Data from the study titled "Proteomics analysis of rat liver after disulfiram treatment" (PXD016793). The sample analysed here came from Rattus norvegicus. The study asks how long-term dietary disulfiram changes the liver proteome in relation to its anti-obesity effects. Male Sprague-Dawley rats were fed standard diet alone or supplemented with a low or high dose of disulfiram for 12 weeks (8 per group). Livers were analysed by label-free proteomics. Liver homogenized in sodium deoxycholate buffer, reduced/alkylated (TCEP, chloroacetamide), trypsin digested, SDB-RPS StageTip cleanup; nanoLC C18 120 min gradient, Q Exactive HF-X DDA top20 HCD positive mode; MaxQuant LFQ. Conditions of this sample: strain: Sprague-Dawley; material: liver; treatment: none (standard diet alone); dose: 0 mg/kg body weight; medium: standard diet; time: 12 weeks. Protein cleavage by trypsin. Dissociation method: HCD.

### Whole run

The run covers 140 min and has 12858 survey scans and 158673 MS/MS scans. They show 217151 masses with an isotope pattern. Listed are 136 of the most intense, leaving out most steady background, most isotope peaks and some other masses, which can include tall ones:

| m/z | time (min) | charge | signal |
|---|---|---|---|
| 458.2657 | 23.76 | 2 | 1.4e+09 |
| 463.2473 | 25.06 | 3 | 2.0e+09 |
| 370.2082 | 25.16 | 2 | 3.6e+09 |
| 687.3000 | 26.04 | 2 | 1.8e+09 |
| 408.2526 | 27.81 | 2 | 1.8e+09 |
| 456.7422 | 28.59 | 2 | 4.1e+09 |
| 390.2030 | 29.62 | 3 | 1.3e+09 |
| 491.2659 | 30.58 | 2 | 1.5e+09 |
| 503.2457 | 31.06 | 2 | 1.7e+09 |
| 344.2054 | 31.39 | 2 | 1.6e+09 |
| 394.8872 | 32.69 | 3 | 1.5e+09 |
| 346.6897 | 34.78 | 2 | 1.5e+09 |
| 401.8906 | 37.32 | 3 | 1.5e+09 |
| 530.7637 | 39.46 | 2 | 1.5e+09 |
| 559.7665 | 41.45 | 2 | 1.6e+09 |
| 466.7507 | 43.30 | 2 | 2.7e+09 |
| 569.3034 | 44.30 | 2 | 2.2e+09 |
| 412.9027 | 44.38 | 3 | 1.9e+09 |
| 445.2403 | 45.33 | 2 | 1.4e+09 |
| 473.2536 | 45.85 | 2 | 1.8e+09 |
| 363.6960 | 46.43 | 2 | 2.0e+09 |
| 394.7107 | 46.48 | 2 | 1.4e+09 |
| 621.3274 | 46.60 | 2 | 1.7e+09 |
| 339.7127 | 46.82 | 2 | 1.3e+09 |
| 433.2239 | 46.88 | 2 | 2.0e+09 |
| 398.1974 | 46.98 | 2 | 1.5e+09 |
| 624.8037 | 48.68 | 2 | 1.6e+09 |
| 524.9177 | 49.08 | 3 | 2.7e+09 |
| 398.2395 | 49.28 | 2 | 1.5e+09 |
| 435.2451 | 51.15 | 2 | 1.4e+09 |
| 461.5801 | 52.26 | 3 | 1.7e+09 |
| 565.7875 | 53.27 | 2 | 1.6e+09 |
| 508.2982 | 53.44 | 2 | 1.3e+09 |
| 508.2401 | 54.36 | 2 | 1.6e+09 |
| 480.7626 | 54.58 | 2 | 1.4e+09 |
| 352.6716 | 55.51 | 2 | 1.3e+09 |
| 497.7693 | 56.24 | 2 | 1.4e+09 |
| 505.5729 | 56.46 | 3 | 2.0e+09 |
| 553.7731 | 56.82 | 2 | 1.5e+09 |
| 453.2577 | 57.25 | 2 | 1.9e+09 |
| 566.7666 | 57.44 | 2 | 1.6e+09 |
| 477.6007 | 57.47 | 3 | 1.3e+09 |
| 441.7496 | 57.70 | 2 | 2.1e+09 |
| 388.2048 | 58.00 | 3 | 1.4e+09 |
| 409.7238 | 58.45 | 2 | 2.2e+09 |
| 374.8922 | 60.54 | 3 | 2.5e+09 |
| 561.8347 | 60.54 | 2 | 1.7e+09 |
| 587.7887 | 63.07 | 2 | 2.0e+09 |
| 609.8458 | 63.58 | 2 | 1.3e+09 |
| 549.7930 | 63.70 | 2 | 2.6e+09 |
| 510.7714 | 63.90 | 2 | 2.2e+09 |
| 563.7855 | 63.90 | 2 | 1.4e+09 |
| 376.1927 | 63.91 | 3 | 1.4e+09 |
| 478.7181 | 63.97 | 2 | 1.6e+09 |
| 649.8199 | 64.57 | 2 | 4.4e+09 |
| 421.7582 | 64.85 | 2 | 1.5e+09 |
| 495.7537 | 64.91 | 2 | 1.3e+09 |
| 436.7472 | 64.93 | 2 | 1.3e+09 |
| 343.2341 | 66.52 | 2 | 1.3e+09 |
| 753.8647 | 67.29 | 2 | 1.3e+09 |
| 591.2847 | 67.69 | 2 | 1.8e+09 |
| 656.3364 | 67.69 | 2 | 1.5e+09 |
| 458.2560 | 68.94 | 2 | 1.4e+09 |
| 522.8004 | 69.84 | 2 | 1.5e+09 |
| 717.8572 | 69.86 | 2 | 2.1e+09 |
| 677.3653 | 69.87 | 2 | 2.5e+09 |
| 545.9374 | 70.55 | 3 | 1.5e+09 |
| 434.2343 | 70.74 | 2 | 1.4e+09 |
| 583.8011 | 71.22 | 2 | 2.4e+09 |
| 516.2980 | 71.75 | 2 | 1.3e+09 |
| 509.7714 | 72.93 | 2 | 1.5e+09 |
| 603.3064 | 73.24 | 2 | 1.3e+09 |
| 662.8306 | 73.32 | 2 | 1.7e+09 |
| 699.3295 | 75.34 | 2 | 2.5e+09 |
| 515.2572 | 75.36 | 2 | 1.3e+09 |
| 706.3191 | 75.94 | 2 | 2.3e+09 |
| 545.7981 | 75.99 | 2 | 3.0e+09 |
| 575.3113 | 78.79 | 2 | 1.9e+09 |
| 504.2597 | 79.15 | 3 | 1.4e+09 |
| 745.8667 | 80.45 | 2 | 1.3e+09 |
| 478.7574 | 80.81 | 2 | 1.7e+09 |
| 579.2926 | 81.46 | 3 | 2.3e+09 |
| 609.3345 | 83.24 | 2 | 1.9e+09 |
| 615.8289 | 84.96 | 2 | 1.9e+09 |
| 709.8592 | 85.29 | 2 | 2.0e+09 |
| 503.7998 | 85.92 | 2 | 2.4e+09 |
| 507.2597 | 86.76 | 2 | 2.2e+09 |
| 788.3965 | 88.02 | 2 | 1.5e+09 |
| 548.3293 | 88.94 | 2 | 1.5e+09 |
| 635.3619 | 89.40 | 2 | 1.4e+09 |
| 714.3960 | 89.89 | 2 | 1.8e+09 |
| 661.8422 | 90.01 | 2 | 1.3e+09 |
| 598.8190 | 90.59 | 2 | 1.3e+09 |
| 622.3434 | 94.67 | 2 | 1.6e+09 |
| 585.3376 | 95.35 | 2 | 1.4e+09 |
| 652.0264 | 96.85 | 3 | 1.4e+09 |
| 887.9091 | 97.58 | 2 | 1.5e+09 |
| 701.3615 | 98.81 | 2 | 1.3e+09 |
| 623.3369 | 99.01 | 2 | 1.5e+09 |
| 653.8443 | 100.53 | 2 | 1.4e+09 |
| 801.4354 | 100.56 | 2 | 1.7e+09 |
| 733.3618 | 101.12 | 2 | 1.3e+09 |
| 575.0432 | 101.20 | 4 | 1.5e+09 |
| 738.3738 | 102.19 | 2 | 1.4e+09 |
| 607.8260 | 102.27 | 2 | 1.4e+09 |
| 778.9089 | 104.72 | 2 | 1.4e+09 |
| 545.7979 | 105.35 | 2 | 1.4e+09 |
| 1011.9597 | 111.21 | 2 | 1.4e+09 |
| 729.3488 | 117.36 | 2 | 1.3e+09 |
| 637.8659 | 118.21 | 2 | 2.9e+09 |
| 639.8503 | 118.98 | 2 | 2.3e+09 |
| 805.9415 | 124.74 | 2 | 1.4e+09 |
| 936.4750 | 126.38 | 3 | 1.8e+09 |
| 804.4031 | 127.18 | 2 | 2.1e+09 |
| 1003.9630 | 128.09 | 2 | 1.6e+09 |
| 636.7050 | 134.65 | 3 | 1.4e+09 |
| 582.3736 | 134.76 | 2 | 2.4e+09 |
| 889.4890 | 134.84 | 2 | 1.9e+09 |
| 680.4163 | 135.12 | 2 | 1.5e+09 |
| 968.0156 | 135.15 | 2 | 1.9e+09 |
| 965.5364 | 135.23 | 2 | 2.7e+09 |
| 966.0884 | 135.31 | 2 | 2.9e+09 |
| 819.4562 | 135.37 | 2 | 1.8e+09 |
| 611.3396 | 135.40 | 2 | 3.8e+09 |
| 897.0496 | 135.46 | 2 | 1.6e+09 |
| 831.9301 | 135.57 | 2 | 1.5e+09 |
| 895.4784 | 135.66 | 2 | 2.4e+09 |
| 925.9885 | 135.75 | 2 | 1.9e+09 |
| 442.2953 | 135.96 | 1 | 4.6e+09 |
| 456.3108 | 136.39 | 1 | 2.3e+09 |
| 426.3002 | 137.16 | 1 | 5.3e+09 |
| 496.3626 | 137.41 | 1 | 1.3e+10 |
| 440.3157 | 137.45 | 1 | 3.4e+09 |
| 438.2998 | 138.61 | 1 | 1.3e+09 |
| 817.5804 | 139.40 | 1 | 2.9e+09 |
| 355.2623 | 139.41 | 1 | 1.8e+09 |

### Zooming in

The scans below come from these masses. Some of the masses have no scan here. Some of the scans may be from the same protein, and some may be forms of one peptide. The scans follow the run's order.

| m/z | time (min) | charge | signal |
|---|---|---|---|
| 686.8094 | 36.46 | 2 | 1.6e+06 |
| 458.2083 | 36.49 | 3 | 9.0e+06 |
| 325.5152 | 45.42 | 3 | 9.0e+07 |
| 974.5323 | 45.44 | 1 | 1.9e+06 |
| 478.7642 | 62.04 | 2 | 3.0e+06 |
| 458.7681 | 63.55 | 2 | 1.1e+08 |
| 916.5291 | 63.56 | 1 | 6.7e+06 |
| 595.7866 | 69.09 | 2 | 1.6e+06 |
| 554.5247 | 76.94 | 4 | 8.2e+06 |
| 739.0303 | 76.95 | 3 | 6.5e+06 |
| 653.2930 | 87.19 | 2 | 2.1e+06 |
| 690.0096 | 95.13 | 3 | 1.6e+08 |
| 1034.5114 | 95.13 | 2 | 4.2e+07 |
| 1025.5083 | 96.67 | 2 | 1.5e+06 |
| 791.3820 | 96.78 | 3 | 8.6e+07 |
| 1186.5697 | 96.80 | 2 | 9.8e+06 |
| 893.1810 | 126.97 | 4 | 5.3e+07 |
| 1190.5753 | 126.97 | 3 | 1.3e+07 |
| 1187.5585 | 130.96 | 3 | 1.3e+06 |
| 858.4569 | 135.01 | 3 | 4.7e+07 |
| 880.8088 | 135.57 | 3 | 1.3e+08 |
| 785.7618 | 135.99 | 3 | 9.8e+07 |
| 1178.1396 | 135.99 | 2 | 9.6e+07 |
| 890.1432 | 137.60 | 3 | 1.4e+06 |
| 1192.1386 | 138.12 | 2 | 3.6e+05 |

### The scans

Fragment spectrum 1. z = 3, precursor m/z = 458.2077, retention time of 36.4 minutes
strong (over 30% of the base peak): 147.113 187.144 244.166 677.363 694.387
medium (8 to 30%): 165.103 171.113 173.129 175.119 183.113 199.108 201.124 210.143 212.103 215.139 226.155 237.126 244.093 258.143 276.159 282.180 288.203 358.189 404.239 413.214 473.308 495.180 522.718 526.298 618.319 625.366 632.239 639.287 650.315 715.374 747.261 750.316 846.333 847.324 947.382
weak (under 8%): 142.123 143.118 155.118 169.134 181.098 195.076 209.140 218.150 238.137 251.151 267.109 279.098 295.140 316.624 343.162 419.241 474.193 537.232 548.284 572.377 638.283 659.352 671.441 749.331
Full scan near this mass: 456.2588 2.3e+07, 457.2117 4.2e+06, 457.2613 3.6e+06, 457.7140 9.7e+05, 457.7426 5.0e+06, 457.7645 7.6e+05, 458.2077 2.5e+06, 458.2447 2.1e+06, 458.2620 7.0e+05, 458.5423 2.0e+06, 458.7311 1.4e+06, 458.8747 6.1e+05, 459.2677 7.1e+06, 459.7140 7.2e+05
First choice: TINPTVDHC[Carbamidomethyl]C[Carbamidomethyl]R
ID confidence: 99%
Peak labels:
y1	175.12
a2	187.14
b2	215.14
y4^2+	316.62
y7^2+	474.19
y3	495.18
y8^2+	522.72
y4	632.24
y5	747.26
y6	846.33
y7	947.38

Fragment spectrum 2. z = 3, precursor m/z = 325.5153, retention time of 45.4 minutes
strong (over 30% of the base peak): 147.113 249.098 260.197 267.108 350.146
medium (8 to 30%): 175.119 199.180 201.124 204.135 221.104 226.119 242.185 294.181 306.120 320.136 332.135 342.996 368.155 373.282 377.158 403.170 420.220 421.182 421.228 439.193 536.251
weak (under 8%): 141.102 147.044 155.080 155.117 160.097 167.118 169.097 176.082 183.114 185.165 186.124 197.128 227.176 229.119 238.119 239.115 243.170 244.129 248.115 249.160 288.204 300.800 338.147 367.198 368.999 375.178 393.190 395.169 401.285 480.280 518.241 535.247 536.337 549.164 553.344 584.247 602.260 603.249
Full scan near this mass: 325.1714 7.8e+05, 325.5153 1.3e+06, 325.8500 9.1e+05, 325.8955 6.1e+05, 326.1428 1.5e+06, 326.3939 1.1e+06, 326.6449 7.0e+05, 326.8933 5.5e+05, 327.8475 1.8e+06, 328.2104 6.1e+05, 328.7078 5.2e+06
First choice: EHTAYLIK
ID confidence: 99%
Peak labels:
y1	147.11
int LI-28	199.18
int LI	227.18
a2	239.12
y2-18	242.19
y2-17	243.17
b2-18	249.10
y2	260.20
b2	267.11
b3-18	350.15
b3	368.16
y3	373.28
b4-18	421.18
b4	439.19
y4	536.34
b5-18	584.25
b5	602.26

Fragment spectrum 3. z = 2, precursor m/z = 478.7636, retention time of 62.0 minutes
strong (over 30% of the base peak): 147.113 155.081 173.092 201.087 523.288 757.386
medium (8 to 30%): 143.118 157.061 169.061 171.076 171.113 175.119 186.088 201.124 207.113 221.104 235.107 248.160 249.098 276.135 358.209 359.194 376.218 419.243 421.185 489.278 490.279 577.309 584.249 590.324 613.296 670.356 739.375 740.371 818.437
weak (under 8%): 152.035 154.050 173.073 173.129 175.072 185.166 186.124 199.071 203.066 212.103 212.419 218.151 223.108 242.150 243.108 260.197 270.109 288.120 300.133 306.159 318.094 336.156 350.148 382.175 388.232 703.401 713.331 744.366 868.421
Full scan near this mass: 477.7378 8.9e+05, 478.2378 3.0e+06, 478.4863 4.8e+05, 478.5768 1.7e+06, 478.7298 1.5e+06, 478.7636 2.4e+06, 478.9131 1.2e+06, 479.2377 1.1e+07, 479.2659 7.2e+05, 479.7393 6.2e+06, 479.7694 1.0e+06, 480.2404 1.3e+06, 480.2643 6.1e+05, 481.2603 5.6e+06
First choice: unidentified

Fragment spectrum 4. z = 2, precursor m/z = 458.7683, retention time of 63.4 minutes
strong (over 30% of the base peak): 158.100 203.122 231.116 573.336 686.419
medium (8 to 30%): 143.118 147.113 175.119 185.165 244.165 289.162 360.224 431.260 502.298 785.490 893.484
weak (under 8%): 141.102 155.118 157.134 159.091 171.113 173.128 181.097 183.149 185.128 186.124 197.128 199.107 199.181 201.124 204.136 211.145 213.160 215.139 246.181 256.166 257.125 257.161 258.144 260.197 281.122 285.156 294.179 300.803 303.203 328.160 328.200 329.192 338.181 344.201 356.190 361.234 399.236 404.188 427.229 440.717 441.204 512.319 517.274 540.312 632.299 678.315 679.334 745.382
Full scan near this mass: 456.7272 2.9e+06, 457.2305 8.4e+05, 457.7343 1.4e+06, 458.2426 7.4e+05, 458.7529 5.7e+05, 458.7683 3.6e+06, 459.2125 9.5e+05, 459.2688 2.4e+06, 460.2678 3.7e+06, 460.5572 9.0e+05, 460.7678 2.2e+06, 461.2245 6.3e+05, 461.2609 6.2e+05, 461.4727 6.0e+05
First choice: MVLAAAGGVK
ID confidence: 99%
Peak labels:
y1	147.11
int LA-28	157.13
int LA	185.13
int VL-28	185.17
a2	203.12
int VL	213.16
b2	231.12
y2	246.18
int LAA	256.17
int AAGG	257.13
int AGGV	285.16
y3	303.20
b3	344.20
y4	360.22
y5	431.26
y6	502.30
y7	573.34
y8	686.42
y9	785.49

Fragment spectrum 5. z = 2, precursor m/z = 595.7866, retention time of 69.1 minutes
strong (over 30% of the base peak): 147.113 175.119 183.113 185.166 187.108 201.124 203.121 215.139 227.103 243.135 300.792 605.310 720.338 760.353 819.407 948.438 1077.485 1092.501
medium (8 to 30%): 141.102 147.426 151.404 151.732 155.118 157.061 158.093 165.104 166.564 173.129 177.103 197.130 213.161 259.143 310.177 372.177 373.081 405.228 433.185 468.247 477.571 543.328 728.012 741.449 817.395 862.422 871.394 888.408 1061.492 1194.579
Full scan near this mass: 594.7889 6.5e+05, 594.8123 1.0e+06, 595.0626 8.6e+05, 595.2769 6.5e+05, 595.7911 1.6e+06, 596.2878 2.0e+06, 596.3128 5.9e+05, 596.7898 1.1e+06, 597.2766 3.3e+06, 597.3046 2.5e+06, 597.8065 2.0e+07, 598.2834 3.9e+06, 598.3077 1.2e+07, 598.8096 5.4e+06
First choice: IEEVDAQ[Deamidated]MVR
ID confidence: 98%
Peak labels:
y1-17	158.09
y1	175.12
a2	215.14
b2	243.14
b3	372.18
y3	405.23
y5	605.31
y6	720.34
y7	819.41
y8	948.44
y9	1077.49

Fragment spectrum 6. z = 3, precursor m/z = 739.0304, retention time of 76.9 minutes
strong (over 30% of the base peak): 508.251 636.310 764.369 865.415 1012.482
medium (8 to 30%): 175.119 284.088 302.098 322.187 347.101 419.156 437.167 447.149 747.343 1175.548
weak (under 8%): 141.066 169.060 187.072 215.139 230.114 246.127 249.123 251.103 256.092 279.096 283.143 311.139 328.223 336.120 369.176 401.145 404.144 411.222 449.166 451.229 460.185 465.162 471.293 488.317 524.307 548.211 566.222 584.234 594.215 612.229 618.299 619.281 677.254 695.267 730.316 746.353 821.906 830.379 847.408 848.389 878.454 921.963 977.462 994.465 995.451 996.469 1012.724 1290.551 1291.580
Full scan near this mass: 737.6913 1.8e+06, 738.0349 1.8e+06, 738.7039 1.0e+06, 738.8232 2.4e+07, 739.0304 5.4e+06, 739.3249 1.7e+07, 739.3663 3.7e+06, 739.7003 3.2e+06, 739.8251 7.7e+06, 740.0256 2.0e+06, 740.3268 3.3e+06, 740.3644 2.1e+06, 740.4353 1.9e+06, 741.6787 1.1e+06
First choice: ADC[Carbamidomethyl]IINANKDDRPEDLSLR
ID confidence: 90%
Peak labels:
b2-18	169.06
y1	175.12
b2	187.07
b3	347.10
b4	460.19
y4-17	471.29
y4	488.32
y14^2+	821.91
y15^2+	878.45
b18-17^2+	1012.48
Likely co-fragmented peptide: EGDYFTQQGEFR/2 at m/z 738.82, with b3 302.10, y2 322.19, y3 451.23, b4 465.16, y4 508.25, b5 612.23, y5 636.31, y6 764.37, y7 865.42, y9 1175.55

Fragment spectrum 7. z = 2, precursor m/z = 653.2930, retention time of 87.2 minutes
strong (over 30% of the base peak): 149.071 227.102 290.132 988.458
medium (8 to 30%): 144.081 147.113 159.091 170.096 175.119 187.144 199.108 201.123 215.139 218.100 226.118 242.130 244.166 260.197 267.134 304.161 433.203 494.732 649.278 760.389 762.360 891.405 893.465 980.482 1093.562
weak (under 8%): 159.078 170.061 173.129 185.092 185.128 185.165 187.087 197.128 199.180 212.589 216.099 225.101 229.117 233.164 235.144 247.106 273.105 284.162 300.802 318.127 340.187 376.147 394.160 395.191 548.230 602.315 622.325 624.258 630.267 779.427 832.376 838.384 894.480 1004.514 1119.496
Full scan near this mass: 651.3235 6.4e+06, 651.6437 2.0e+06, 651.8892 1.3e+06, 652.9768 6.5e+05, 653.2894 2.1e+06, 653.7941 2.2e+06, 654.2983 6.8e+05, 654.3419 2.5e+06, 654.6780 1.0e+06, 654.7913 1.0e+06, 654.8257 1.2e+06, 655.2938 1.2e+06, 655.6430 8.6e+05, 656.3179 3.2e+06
First choice: WMPEITDEER
ID confidence: 99%
Peak labels:
imm. W	159.09
y1	175.12
a2	290.13
y2	304.16
b2	318.13
int PEI	340.19
y3	433.20
y8^2+	494.73
y4	548.23
y5	649.28
y6	762.36
y7	891.41
y8	988.46
y9	1119.50

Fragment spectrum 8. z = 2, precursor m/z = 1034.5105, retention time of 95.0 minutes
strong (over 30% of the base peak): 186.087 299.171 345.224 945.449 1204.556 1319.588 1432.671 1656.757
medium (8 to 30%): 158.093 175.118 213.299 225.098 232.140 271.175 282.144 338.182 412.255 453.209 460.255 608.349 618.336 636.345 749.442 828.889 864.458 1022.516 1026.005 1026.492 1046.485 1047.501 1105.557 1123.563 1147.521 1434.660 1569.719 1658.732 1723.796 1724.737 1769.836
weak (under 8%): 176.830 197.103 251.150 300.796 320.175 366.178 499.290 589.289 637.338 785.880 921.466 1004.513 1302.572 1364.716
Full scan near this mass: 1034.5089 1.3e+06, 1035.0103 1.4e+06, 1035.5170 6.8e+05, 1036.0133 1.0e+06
First choice: NALISHLDGTTPVC[Carbamidomethyl]EDIGR
ID confidence: 99%
Peak labels:
a2	158.09
y1	175.12
b2	186.09
int SH-28	197.10
int SH	225.10
y2	232.14
int HL	251.15
a3	271.18
b3-17	282.14
b3	299.17
int ISH	338.18
y3	345.22
int HLD	366.18
b4	412.26
int SHLD	453.21
y4	460.26
b5	499.29
y5	589.29
a6	608.35
b6-18	618.34
b6	636.35
b7	749.44
y15^2+	828.89
b8	864.46
b9	921.47
y8	945.45
b10-18	1004.51
b10	1022.52
prec-17^2+	1026.01
y9	1046.49
b11-18	1105.56
b11	1123.56
y10	1147.52
y11	1204.56
y12-17	1302.57
y12	1319.59
y13	1432.67
y14	1569.72
y15	1656.76
b16	1723.80
y16	1769.84

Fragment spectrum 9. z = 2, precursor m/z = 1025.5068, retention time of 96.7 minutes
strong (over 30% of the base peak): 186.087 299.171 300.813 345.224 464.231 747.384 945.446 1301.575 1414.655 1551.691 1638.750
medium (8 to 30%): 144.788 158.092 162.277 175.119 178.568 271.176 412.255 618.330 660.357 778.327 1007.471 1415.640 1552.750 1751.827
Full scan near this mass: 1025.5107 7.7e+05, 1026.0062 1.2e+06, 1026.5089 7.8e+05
First choice: NALISHLD[Dehydrated]GTTPVC[Carbamidomethyl]EDIGR
ID confidence: 20%
Close rivals: NALISHLDGT[Dehydrated]TPVC[Carbamidomethyl]EDIGR [10%]; NALISHLDGTT[Dehydrated]PVC[Carbamidomethyl]EDIGR [10%]
The fragments leave the site open.
Peak labels (first sequence):
a2	158.09
y1	175.12
b2	186.09
a3	271.18
b3	299.17
y3	345.22
b4	412.26
b6-18	618.33
y8	945.45
y12	1301.58
y13	1414.66
y15	1638.75
y16	1751.83

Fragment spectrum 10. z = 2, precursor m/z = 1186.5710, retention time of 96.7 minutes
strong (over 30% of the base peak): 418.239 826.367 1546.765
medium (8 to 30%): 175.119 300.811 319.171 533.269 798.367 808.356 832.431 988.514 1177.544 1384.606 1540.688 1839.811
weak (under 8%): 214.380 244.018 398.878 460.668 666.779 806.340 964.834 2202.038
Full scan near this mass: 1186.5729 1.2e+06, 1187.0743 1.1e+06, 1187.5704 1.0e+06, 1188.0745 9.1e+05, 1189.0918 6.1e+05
First choice: VASEQSSHPTC[Carbamidomethyl]TVGVWIDVGSR
ID confidence: 90%
Peak labels:
y1	175.12
y3	319.17
y4	418.24
y5	533.27
a8	798.37
b8-18	808.36
b8	826.37
y7	832.43
y9	988.51
prec-18^2+	1177.54
b13	1384.61
b15	1540.69
y14	1546.77
y20	2202.04

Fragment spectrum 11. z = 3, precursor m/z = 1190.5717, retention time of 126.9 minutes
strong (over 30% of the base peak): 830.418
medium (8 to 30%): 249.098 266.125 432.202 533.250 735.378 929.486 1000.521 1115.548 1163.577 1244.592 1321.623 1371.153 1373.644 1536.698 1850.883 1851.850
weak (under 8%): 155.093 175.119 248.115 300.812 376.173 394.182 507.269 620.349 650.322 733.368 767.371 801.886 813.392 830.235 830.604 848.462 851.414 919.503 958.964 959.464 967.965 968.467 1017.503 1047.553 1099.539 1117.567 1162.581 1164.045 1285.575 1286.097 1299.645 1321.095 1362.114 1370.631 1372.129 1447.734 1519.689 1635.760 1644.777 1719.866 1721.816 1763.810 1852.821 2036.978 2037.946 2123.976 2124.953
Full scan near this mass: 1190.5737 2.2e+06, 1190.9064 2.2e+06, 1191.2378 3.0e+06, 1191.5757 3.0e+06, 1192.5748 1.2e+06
First choice: HQQLLDLAQDHFSSVSQVYEEDAVPSITPC[Carbamidomethyl]R
ID confidence: 99%
Peak labels:
y1	175.12
b2-18	248.12
b2-17	249.10
b2	266.13
b3-18	376.17
b3	394.18
y3	432.20
b4	507.27
y4	533.25
b5	620.35
b11^2+	650.32
y6	733.37
b6	735.38
b13^2+	767.37
b14-18^2+	801.89
y7-17	813.39
y7	830.42
b7	848.46
b15-18^2+	851.41
b8	919.50
y8	929.49
b17-18^2+	958.96
b17-17^2+	959.46
b17^2+	967.97
b17^2+ isotope	968.47
y9	1000.52
b18^2+	1017.50
b9	1047.55
y10	1115.55
b10	1162.58
b20^2+	1163.58
y11	1244.59
b22^2+	1285.58
b11	1299.65
b23^2+	1321.10
b24-17^2+	1362.11
b24^2+	1370.63
y12	1373.64
y13-17	1519.69
y13	1536.70
y14	1635.76
b15	1719.87
y15	1763.81
y16	1850.88
y18	2036.98
y19	2123.98

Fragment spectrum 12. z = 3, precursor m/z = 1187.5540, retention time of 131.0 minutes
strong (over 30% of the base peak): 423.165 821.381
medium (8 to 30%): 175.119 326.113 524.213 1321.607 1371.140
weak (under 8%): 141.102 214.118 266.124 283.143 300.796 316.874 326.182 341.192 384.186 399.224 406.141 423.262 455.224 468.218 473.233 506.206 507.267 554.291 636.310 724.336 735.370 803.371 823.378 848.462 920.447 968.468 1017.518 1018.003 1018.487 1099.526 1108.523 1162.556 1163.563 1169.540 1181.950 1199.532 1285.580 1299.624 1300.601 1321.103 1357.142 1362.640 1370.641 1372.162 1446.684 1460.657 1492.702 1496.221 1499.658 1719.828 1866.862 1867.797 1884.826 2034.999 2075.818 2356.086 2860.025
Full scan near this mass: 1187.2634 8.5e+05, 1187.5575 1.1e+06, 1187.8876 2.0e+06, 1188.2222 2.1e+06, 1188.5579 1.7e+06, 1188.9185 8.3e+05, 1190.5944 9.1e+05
Compared with scan 11, the neutral mass is about 9.05 Da lighter. Shared peaks include that scan's b7, b11, b18^2+, b20^2+, b22^2+, b23^2+, b24^2+ and y1. Moved by the same mass: that scan's y7 to 821.38, y8 to 920.45.
First choice: HQQLLDLAQDHFSSVSQVYEEDAVPSITPC[Trioxidation]R
ID confidence: 90%
Peak labels:
y1	175.12
b2	266.12
y2	326.11
int PSIT	399.22
y3-17	406.14
y3	423.17
y4-18	506.21
b4	507.27
y4	524.21
y6	724.34
b6	735.37
y7-18	803.37
y7	821.38
b7	848.46
y8	920.45
b18^2+	1017.52
b20^2+	1163.56
b22^2+	1285.58
b11	1299.62
b23^2+	1321.10
y23^2+	1321.61
b24^2+	1370.64
b24^2+ isotope	1371.14
b12	1446.68
b15	1719.83

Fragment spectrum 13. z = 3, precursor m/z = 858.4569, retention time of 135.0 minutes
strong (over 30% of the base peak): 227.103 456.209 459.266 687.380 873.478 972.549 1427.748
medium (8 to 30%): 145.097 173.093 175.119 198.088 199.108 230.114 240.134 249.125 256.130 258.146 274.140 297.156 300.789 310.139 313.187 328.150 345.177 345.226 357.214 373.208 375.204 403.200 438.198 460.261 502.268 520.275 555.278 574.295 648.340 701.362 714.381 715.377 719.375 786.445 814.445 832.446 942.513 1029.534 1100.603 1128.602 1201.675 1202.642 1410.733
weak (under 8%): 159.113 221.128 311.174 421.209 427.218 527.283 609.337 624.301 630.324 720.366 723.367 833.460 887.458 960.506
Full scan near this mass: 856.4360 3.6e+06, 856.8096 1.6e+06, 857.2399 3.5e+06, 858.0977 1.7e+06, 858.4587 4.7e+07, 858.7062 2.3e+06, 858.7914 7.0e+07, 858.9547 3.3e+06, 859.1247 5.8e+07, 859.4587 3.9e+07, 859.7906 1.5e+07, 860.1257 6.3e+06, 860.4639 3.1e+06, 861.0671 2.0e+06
First choice: TATFVQALQSVPETQVSVLDNGLR
ID confidence: 99%
Peak labels:
a2	145.10
b2	173.09
y1	175.12
int PE-28	199.11
int TF-28	221.13
int PE	227.10
int TQ	230.11
int TF	249.13
b3-18	256.13
b3	274.14
int PET-18	310.14
int QAL	313.19
int PET	328.15
y3	345.23
int FVQ	375.20
b4-18	403.20
b4	421.21
int VPET	427.22
int PETQ	456.21
y4	459.27
b5-18	502.27
b5	520.28
int PETQV	555.28
y5	574.30
b6-18	630.32
b6	648.34
y6	687.38
b7-18	701.36
y13^2+	714.38
b7	719.38
y7	786.45
b8-18	814.45
b8	832.45
y8	873.48
b9-18	942.51
b9	960.51
y9	972.55
b10-18	1029.53
y10	1100.60
b11-18	1128.60
y13-17	1410.73
y13	1427.75

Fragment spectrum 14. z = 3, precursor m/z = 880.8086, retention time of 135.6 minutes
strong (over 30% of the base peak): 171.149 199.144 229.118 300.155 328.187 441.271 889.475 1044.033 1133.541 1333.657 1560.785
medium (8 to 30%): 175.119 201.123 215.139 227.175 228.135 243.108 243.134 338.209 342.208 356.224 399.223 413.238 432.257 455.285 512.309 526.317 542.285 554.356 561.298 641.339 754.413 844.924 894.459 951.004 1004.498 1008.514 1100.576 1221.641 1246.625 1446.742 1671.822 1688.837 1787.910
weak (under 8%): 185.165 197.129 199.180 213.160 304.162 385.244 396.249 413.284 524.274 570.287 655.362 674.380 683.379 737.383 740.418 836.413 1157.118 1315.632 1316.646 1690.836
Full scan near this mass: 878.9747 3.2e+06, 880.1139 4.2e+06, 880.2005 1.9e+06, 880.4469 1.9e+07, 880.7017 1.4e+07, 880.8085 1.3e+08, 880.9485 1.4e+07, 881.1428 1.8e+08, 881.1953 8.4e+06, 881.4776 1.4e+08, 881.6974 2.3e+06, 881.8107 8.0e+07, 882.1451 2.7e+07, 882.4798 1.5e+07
First choice: VVELLADIVQNISLEDSQIEKER
ID confidence: 99%
Peak labels:
a2	171.15
y1	175.12
int IV-28	185.17
b2	199.14
int LL-28	199.18
int IS	201.12
int IV	213.16
int EL-28	215.14
int LL	227.18
int VQ	228.14
int VE	229.12
int QN	243.11
int EL	243.13
int LAD	300.16
y2	304.16
b3	328.19
int ADIV	399.22
int LLAD	413.24
y3	432.26
b4	441.27
int VELL	455.29
b5	554.36
y4	561.30
y5	674.38
b7	740.42
y14-17^2+	836.41
y14^2+	844.92
y7	889.48
y15^2+	894.46
y16^2+	951.00
y8	1004.50
y17^2+	1008.51
y18^2+	1044.03
y19^2+	1100.58
y9	1133.54
y20^2+	1157.12
y21^2+	1221.64
y10	1246.63
y11	1333.66
y12	1446.74
y13	1560.79
y14-17	1671.82
y14	1688.84
y15	1787.91

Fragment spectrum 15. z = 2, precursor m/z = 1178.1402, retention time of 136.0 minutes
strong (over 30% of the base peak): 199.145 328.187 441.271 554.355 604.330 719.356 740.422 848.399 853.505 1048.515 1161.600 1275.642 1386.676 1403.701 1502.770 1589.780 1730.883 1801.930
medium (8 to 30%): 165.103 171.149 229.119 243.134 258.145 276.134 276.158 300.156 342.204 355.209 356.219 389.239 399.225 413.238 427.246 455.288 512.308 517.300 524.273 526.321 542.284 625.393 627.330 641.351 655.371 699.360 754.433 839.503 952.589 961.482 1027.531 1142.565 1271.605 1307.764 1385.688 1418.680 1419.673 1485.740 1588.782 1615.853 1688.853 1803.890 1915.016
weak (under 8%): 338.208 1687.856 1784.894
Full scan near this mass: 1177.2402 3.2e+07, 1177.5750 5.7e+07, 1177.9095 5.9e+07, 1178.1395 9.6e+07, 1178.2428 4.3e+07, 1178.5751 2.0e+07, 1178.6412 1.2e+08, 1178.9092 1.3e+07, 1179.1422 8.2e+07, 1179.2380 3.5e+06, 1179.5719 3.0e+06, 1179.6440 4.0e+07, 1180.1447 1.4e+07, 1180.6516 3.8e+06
Compared with scan 14, this peptide measures about 285.14 Da lighter. Shared peaks include that scan's b2, b3, b4, b5 and b7. Moved by the same mass: that scan's y4 to 276.16 (y2 here), y5 to 389.24 (y3 here), y7 to 604.33 (y5 here), y8 to 719.36 (y6 here), y9 to 848.40 (y7 here).
First choice: VVELLADIVQNISLEDSQIEK
ID confidence: 99%
Peak labels:
a2	171.15
b2	199.15
int VE	229.12
int EL	243.13
y2-18	258.15
y2	276.16
int LAD	300.16
b3	328.19
int ELL-18	338.21
int VEL	342.20
int ELL	356.22
y3	389.24
int ADIV	399.23
int LLAD	413.24
b4	441.27
int VELL	455.29
y4	517.30
b5	554.36
y5	604.33
b6	625.39
y6	719.36
b7	740.42
y7	848.40
b8	853.51
y8	961.48
y9	1048.52
y10	1161.60
y11	1275.64
b12	1307.76
y12-18	1385.69
y12-17	1386.68
y12	1403.70
y13-17	1485.74
y13	1502.77
y14	1615.85
y15	1730.88
y16-17	1784.89
y16	1801.93
y17	1915.02
Likely co-fragmented peptide: FQSSAVM[Oxidation]ALQEASEAYLVGLFEDTNLC[Carbamidomethyl]AIHAK/3 at m/z 1177.24, with b2 276.13, y3 355.21, y6 699.36, y9 1027.53, y10 1142.57, y11 1271.61, y12 1418.68, y14 1588.78, y15 1687.86

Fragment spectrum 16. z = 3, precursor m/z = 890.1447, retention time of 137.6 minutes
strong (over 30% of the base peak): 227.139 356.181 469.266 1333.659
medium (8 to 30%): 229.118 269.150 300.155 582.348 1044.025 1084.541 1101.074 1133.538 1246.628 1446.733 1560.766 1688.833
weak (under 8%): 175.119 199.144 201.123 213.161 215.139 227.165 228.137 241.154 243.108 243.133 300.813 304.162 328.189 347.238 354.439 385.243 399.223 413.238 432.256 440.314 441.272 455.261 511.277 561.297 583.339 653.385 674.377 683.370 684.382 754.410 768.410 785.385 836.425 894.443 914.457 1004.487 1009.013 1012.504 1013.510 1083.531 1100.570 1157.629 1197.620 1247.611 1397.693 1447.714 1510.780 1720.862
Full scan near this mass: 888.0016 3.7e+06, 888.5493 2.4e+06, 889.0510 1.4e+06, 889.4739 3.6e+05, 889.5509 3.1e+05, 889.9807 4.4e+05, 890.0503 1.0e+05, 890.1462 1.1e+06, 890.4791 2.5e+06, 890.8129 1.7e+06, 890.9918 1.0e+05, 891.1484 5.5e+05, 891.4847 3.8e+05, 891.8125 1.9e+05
Compared with scan 14, this peptide measures about 28.01 Da heavier. The peaks in common include that scan's y10, y11, y12, y13, y14, y15^2+, y18^2+ and y19^2+. Shifted by that mass: scan 14's b7 to 768.41.
First choice: [Formyl]-VVELLADIVQNISLEDSQIEKER
ID confidence: 90%
Peak labels:
y1	175.12
a2	199.14
int IS	201.12
int IV	213.16
int EL-28	215.14
b2	227.14
int VE	229.12
int QN	243.11
int EL	243.13
int LAD	300.16
y2	304.16
a3	328.19
b3	356.18
int ADIV	399.22
int LLAD	413.24
y3	432.26
a4	441.27
int IVQN	455.26
b4	469.27
y4	561.30
b5	582.35
b6	653.39
y5	674.38
b7	768.41
y14-17^2+	836.43
y15^2+	894.44
y8	1004.49
y18^2+	1044.03
y19^2+	1100.57
y19^2+ isotope	1101.07
y9	1133.54
y10	1246.63
y11	1333.66
y12	1446.73
y13	1560.77
y14	1688.83

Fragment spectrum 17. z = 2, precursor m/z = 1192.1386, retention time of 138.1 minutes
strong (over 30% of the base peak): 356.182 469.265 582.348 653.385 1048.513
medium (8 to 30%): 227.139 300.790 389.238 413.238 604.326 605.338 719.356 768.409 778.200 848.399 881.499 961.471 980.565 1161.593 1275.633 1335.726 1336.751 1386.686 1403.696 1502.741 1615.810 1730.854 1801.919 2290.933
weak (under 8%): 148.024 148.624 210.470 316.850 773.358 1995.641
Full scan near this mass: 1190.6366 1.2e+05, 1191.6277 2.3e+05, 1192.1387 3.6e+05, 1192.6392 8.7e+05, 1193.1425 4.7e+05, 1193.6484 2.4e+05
Relative to scan 15, the neutral mass is about 28.00 Da heavier. Recurring here: that scan's y8, y9, y10, y11, y12, y13, y15 and y16. Moved by the same mass: scan 15's b2 to 227.14, b3 to 356.18, b4 to 469.27, b5 to 582.35, b6 to 653.39.
First choice: [Formyl]-VVELLADIVQNISLEDSQIEK
ID confidence: 90%
Peak labels:
b2	227.14
b3	356.18
y3	389.24
int LLAD	413.24
b4	469.27
b5	582.35
y5	604.33
b6	653.39
y6	719.36
b7	768.41
y7	848.40
b8	881.50
y8	961.47
b9	980.57
y9	1048.51
y10	1161.59
y11	1275.63
b12	1335.73
y12-17	1386.69
y12	1403.70
y13	1502.74
y15	1730.85
y16	1801.92

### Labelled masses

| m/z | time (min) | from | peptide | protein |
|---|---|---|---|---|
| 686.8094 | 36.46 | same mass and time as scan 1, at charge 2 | TINPTVDHC[Carbamidomethyl]C[Carbamidomethyl]R | Afm |
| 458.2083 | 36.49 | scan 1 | TINPTVDHC[Carbamidomethyl]C[Carbamidomethyl]R | Afm |
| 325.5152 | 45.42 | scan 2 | EHTAYLIK | Uqcrc1 |
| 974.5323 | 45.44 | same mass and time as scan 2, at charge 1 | EHTAYLIK | Uqcrc1 |
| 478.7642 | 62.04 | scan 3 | no label | - |
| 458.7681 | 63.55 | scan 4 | MVLAAAGGVK | Uqcrc1 |
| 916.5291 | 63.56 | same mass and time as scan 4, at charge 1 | MVLAAAGGVK | Uqcrc1 |
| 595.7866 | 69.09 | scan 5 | IEEVDAQ[Deamidated]MVR | Uqcrc1 |
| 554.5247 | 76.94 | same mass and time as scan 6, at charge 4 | ADC[Carbamidomethyl]IINANKDDRPEDLSLR | Afm |
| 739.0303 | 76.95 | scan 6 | ADC[Carbamidomethyl]IINANKDDRPEDLSLR | Afm |
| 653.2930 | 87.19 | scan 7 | WMPEITDEER | Afm |
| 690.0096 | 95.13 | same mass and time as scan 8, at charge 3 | NALISHLDGTTPVC[Carbamidomethyl]EDIGR | Uqcrc1 |
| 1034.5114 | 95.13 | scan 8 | NALISHLDGTTPVC[Carbamidomethyl]EDIGR | Uqcrc1 |
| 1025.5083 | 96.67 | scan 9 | NALISHLD[Dehydrated]GTTPVC[Carbamidomethyl]EDIGR (only a guess) | Uqcrc1, if the peptide is right |
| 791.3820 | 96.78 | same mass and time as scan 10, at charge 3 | VASEQSSHPTC[Carbamidomethyl]TVGVWIDVGSR | Uqcrc1 |
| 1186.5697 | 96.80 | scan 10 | VASEQSSHPTC[Carbamidomethyl]TVGVWIDVGSR | Uqcrc1 |
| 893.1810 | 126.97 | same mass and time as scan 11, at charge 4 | HQQLLDLAQDHFSSVSQVYEEDAVPSITPC[Carbamidomethyl]R | Uqcrc1 |
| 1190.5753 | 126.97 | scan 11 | HQQLLDLAQDHFSSVSQVYEEDAVPSITPC[Carbamidomethyl]R | Uqcrc1 |
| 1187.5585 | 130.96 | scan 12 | HQQLLDLAQDHFSSVSQVYEEDAVPSITPC[Trioxidation]R | Uqcrc1 |
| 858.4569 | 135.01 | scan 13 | TATFVQALQSVPETQVSVLDNGLR | Uqcrc1 |
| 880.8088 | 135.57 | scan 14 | VVELLADIVQNISLEDSQIEKER | Uqcrc1 |
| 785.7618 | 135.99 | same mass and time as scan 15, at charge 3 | VVELLADIVQNISLEDSQIEK | Uqcrc1 |
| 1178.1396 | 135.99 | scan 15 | VVELLADIVQNISLEDSQIEK | Uqcrc1 |
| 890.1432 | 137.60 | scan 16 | [Formyl]-VVELLADIVQNISLEDSQIEKER | Uqcrc1 |
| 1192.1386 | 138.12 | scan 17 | [Formyl]-VVELLADIVQNISLEDSQIEK | Uqcrc1 |

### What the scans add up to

- Scans 1, 6 and 7: 3 peptides of Afamin (Afm, P36953). These scans cover residues 311-329, 490-500 and 557-566 of its 608 residues.
- Scans 2, 4, 5, 8, 10, 11, 12, 13, 14, 15, 16 and 17: 9 peptides of Cytochrome b-c1 complex subunit 1, mitochondrial (Uqcrc1, Q68FY0). These scans cover residues 35-80, 127-134, 143-165, 229-269, 397-415 and 433-442 of its 480 residues. Scan 9 may belong here too.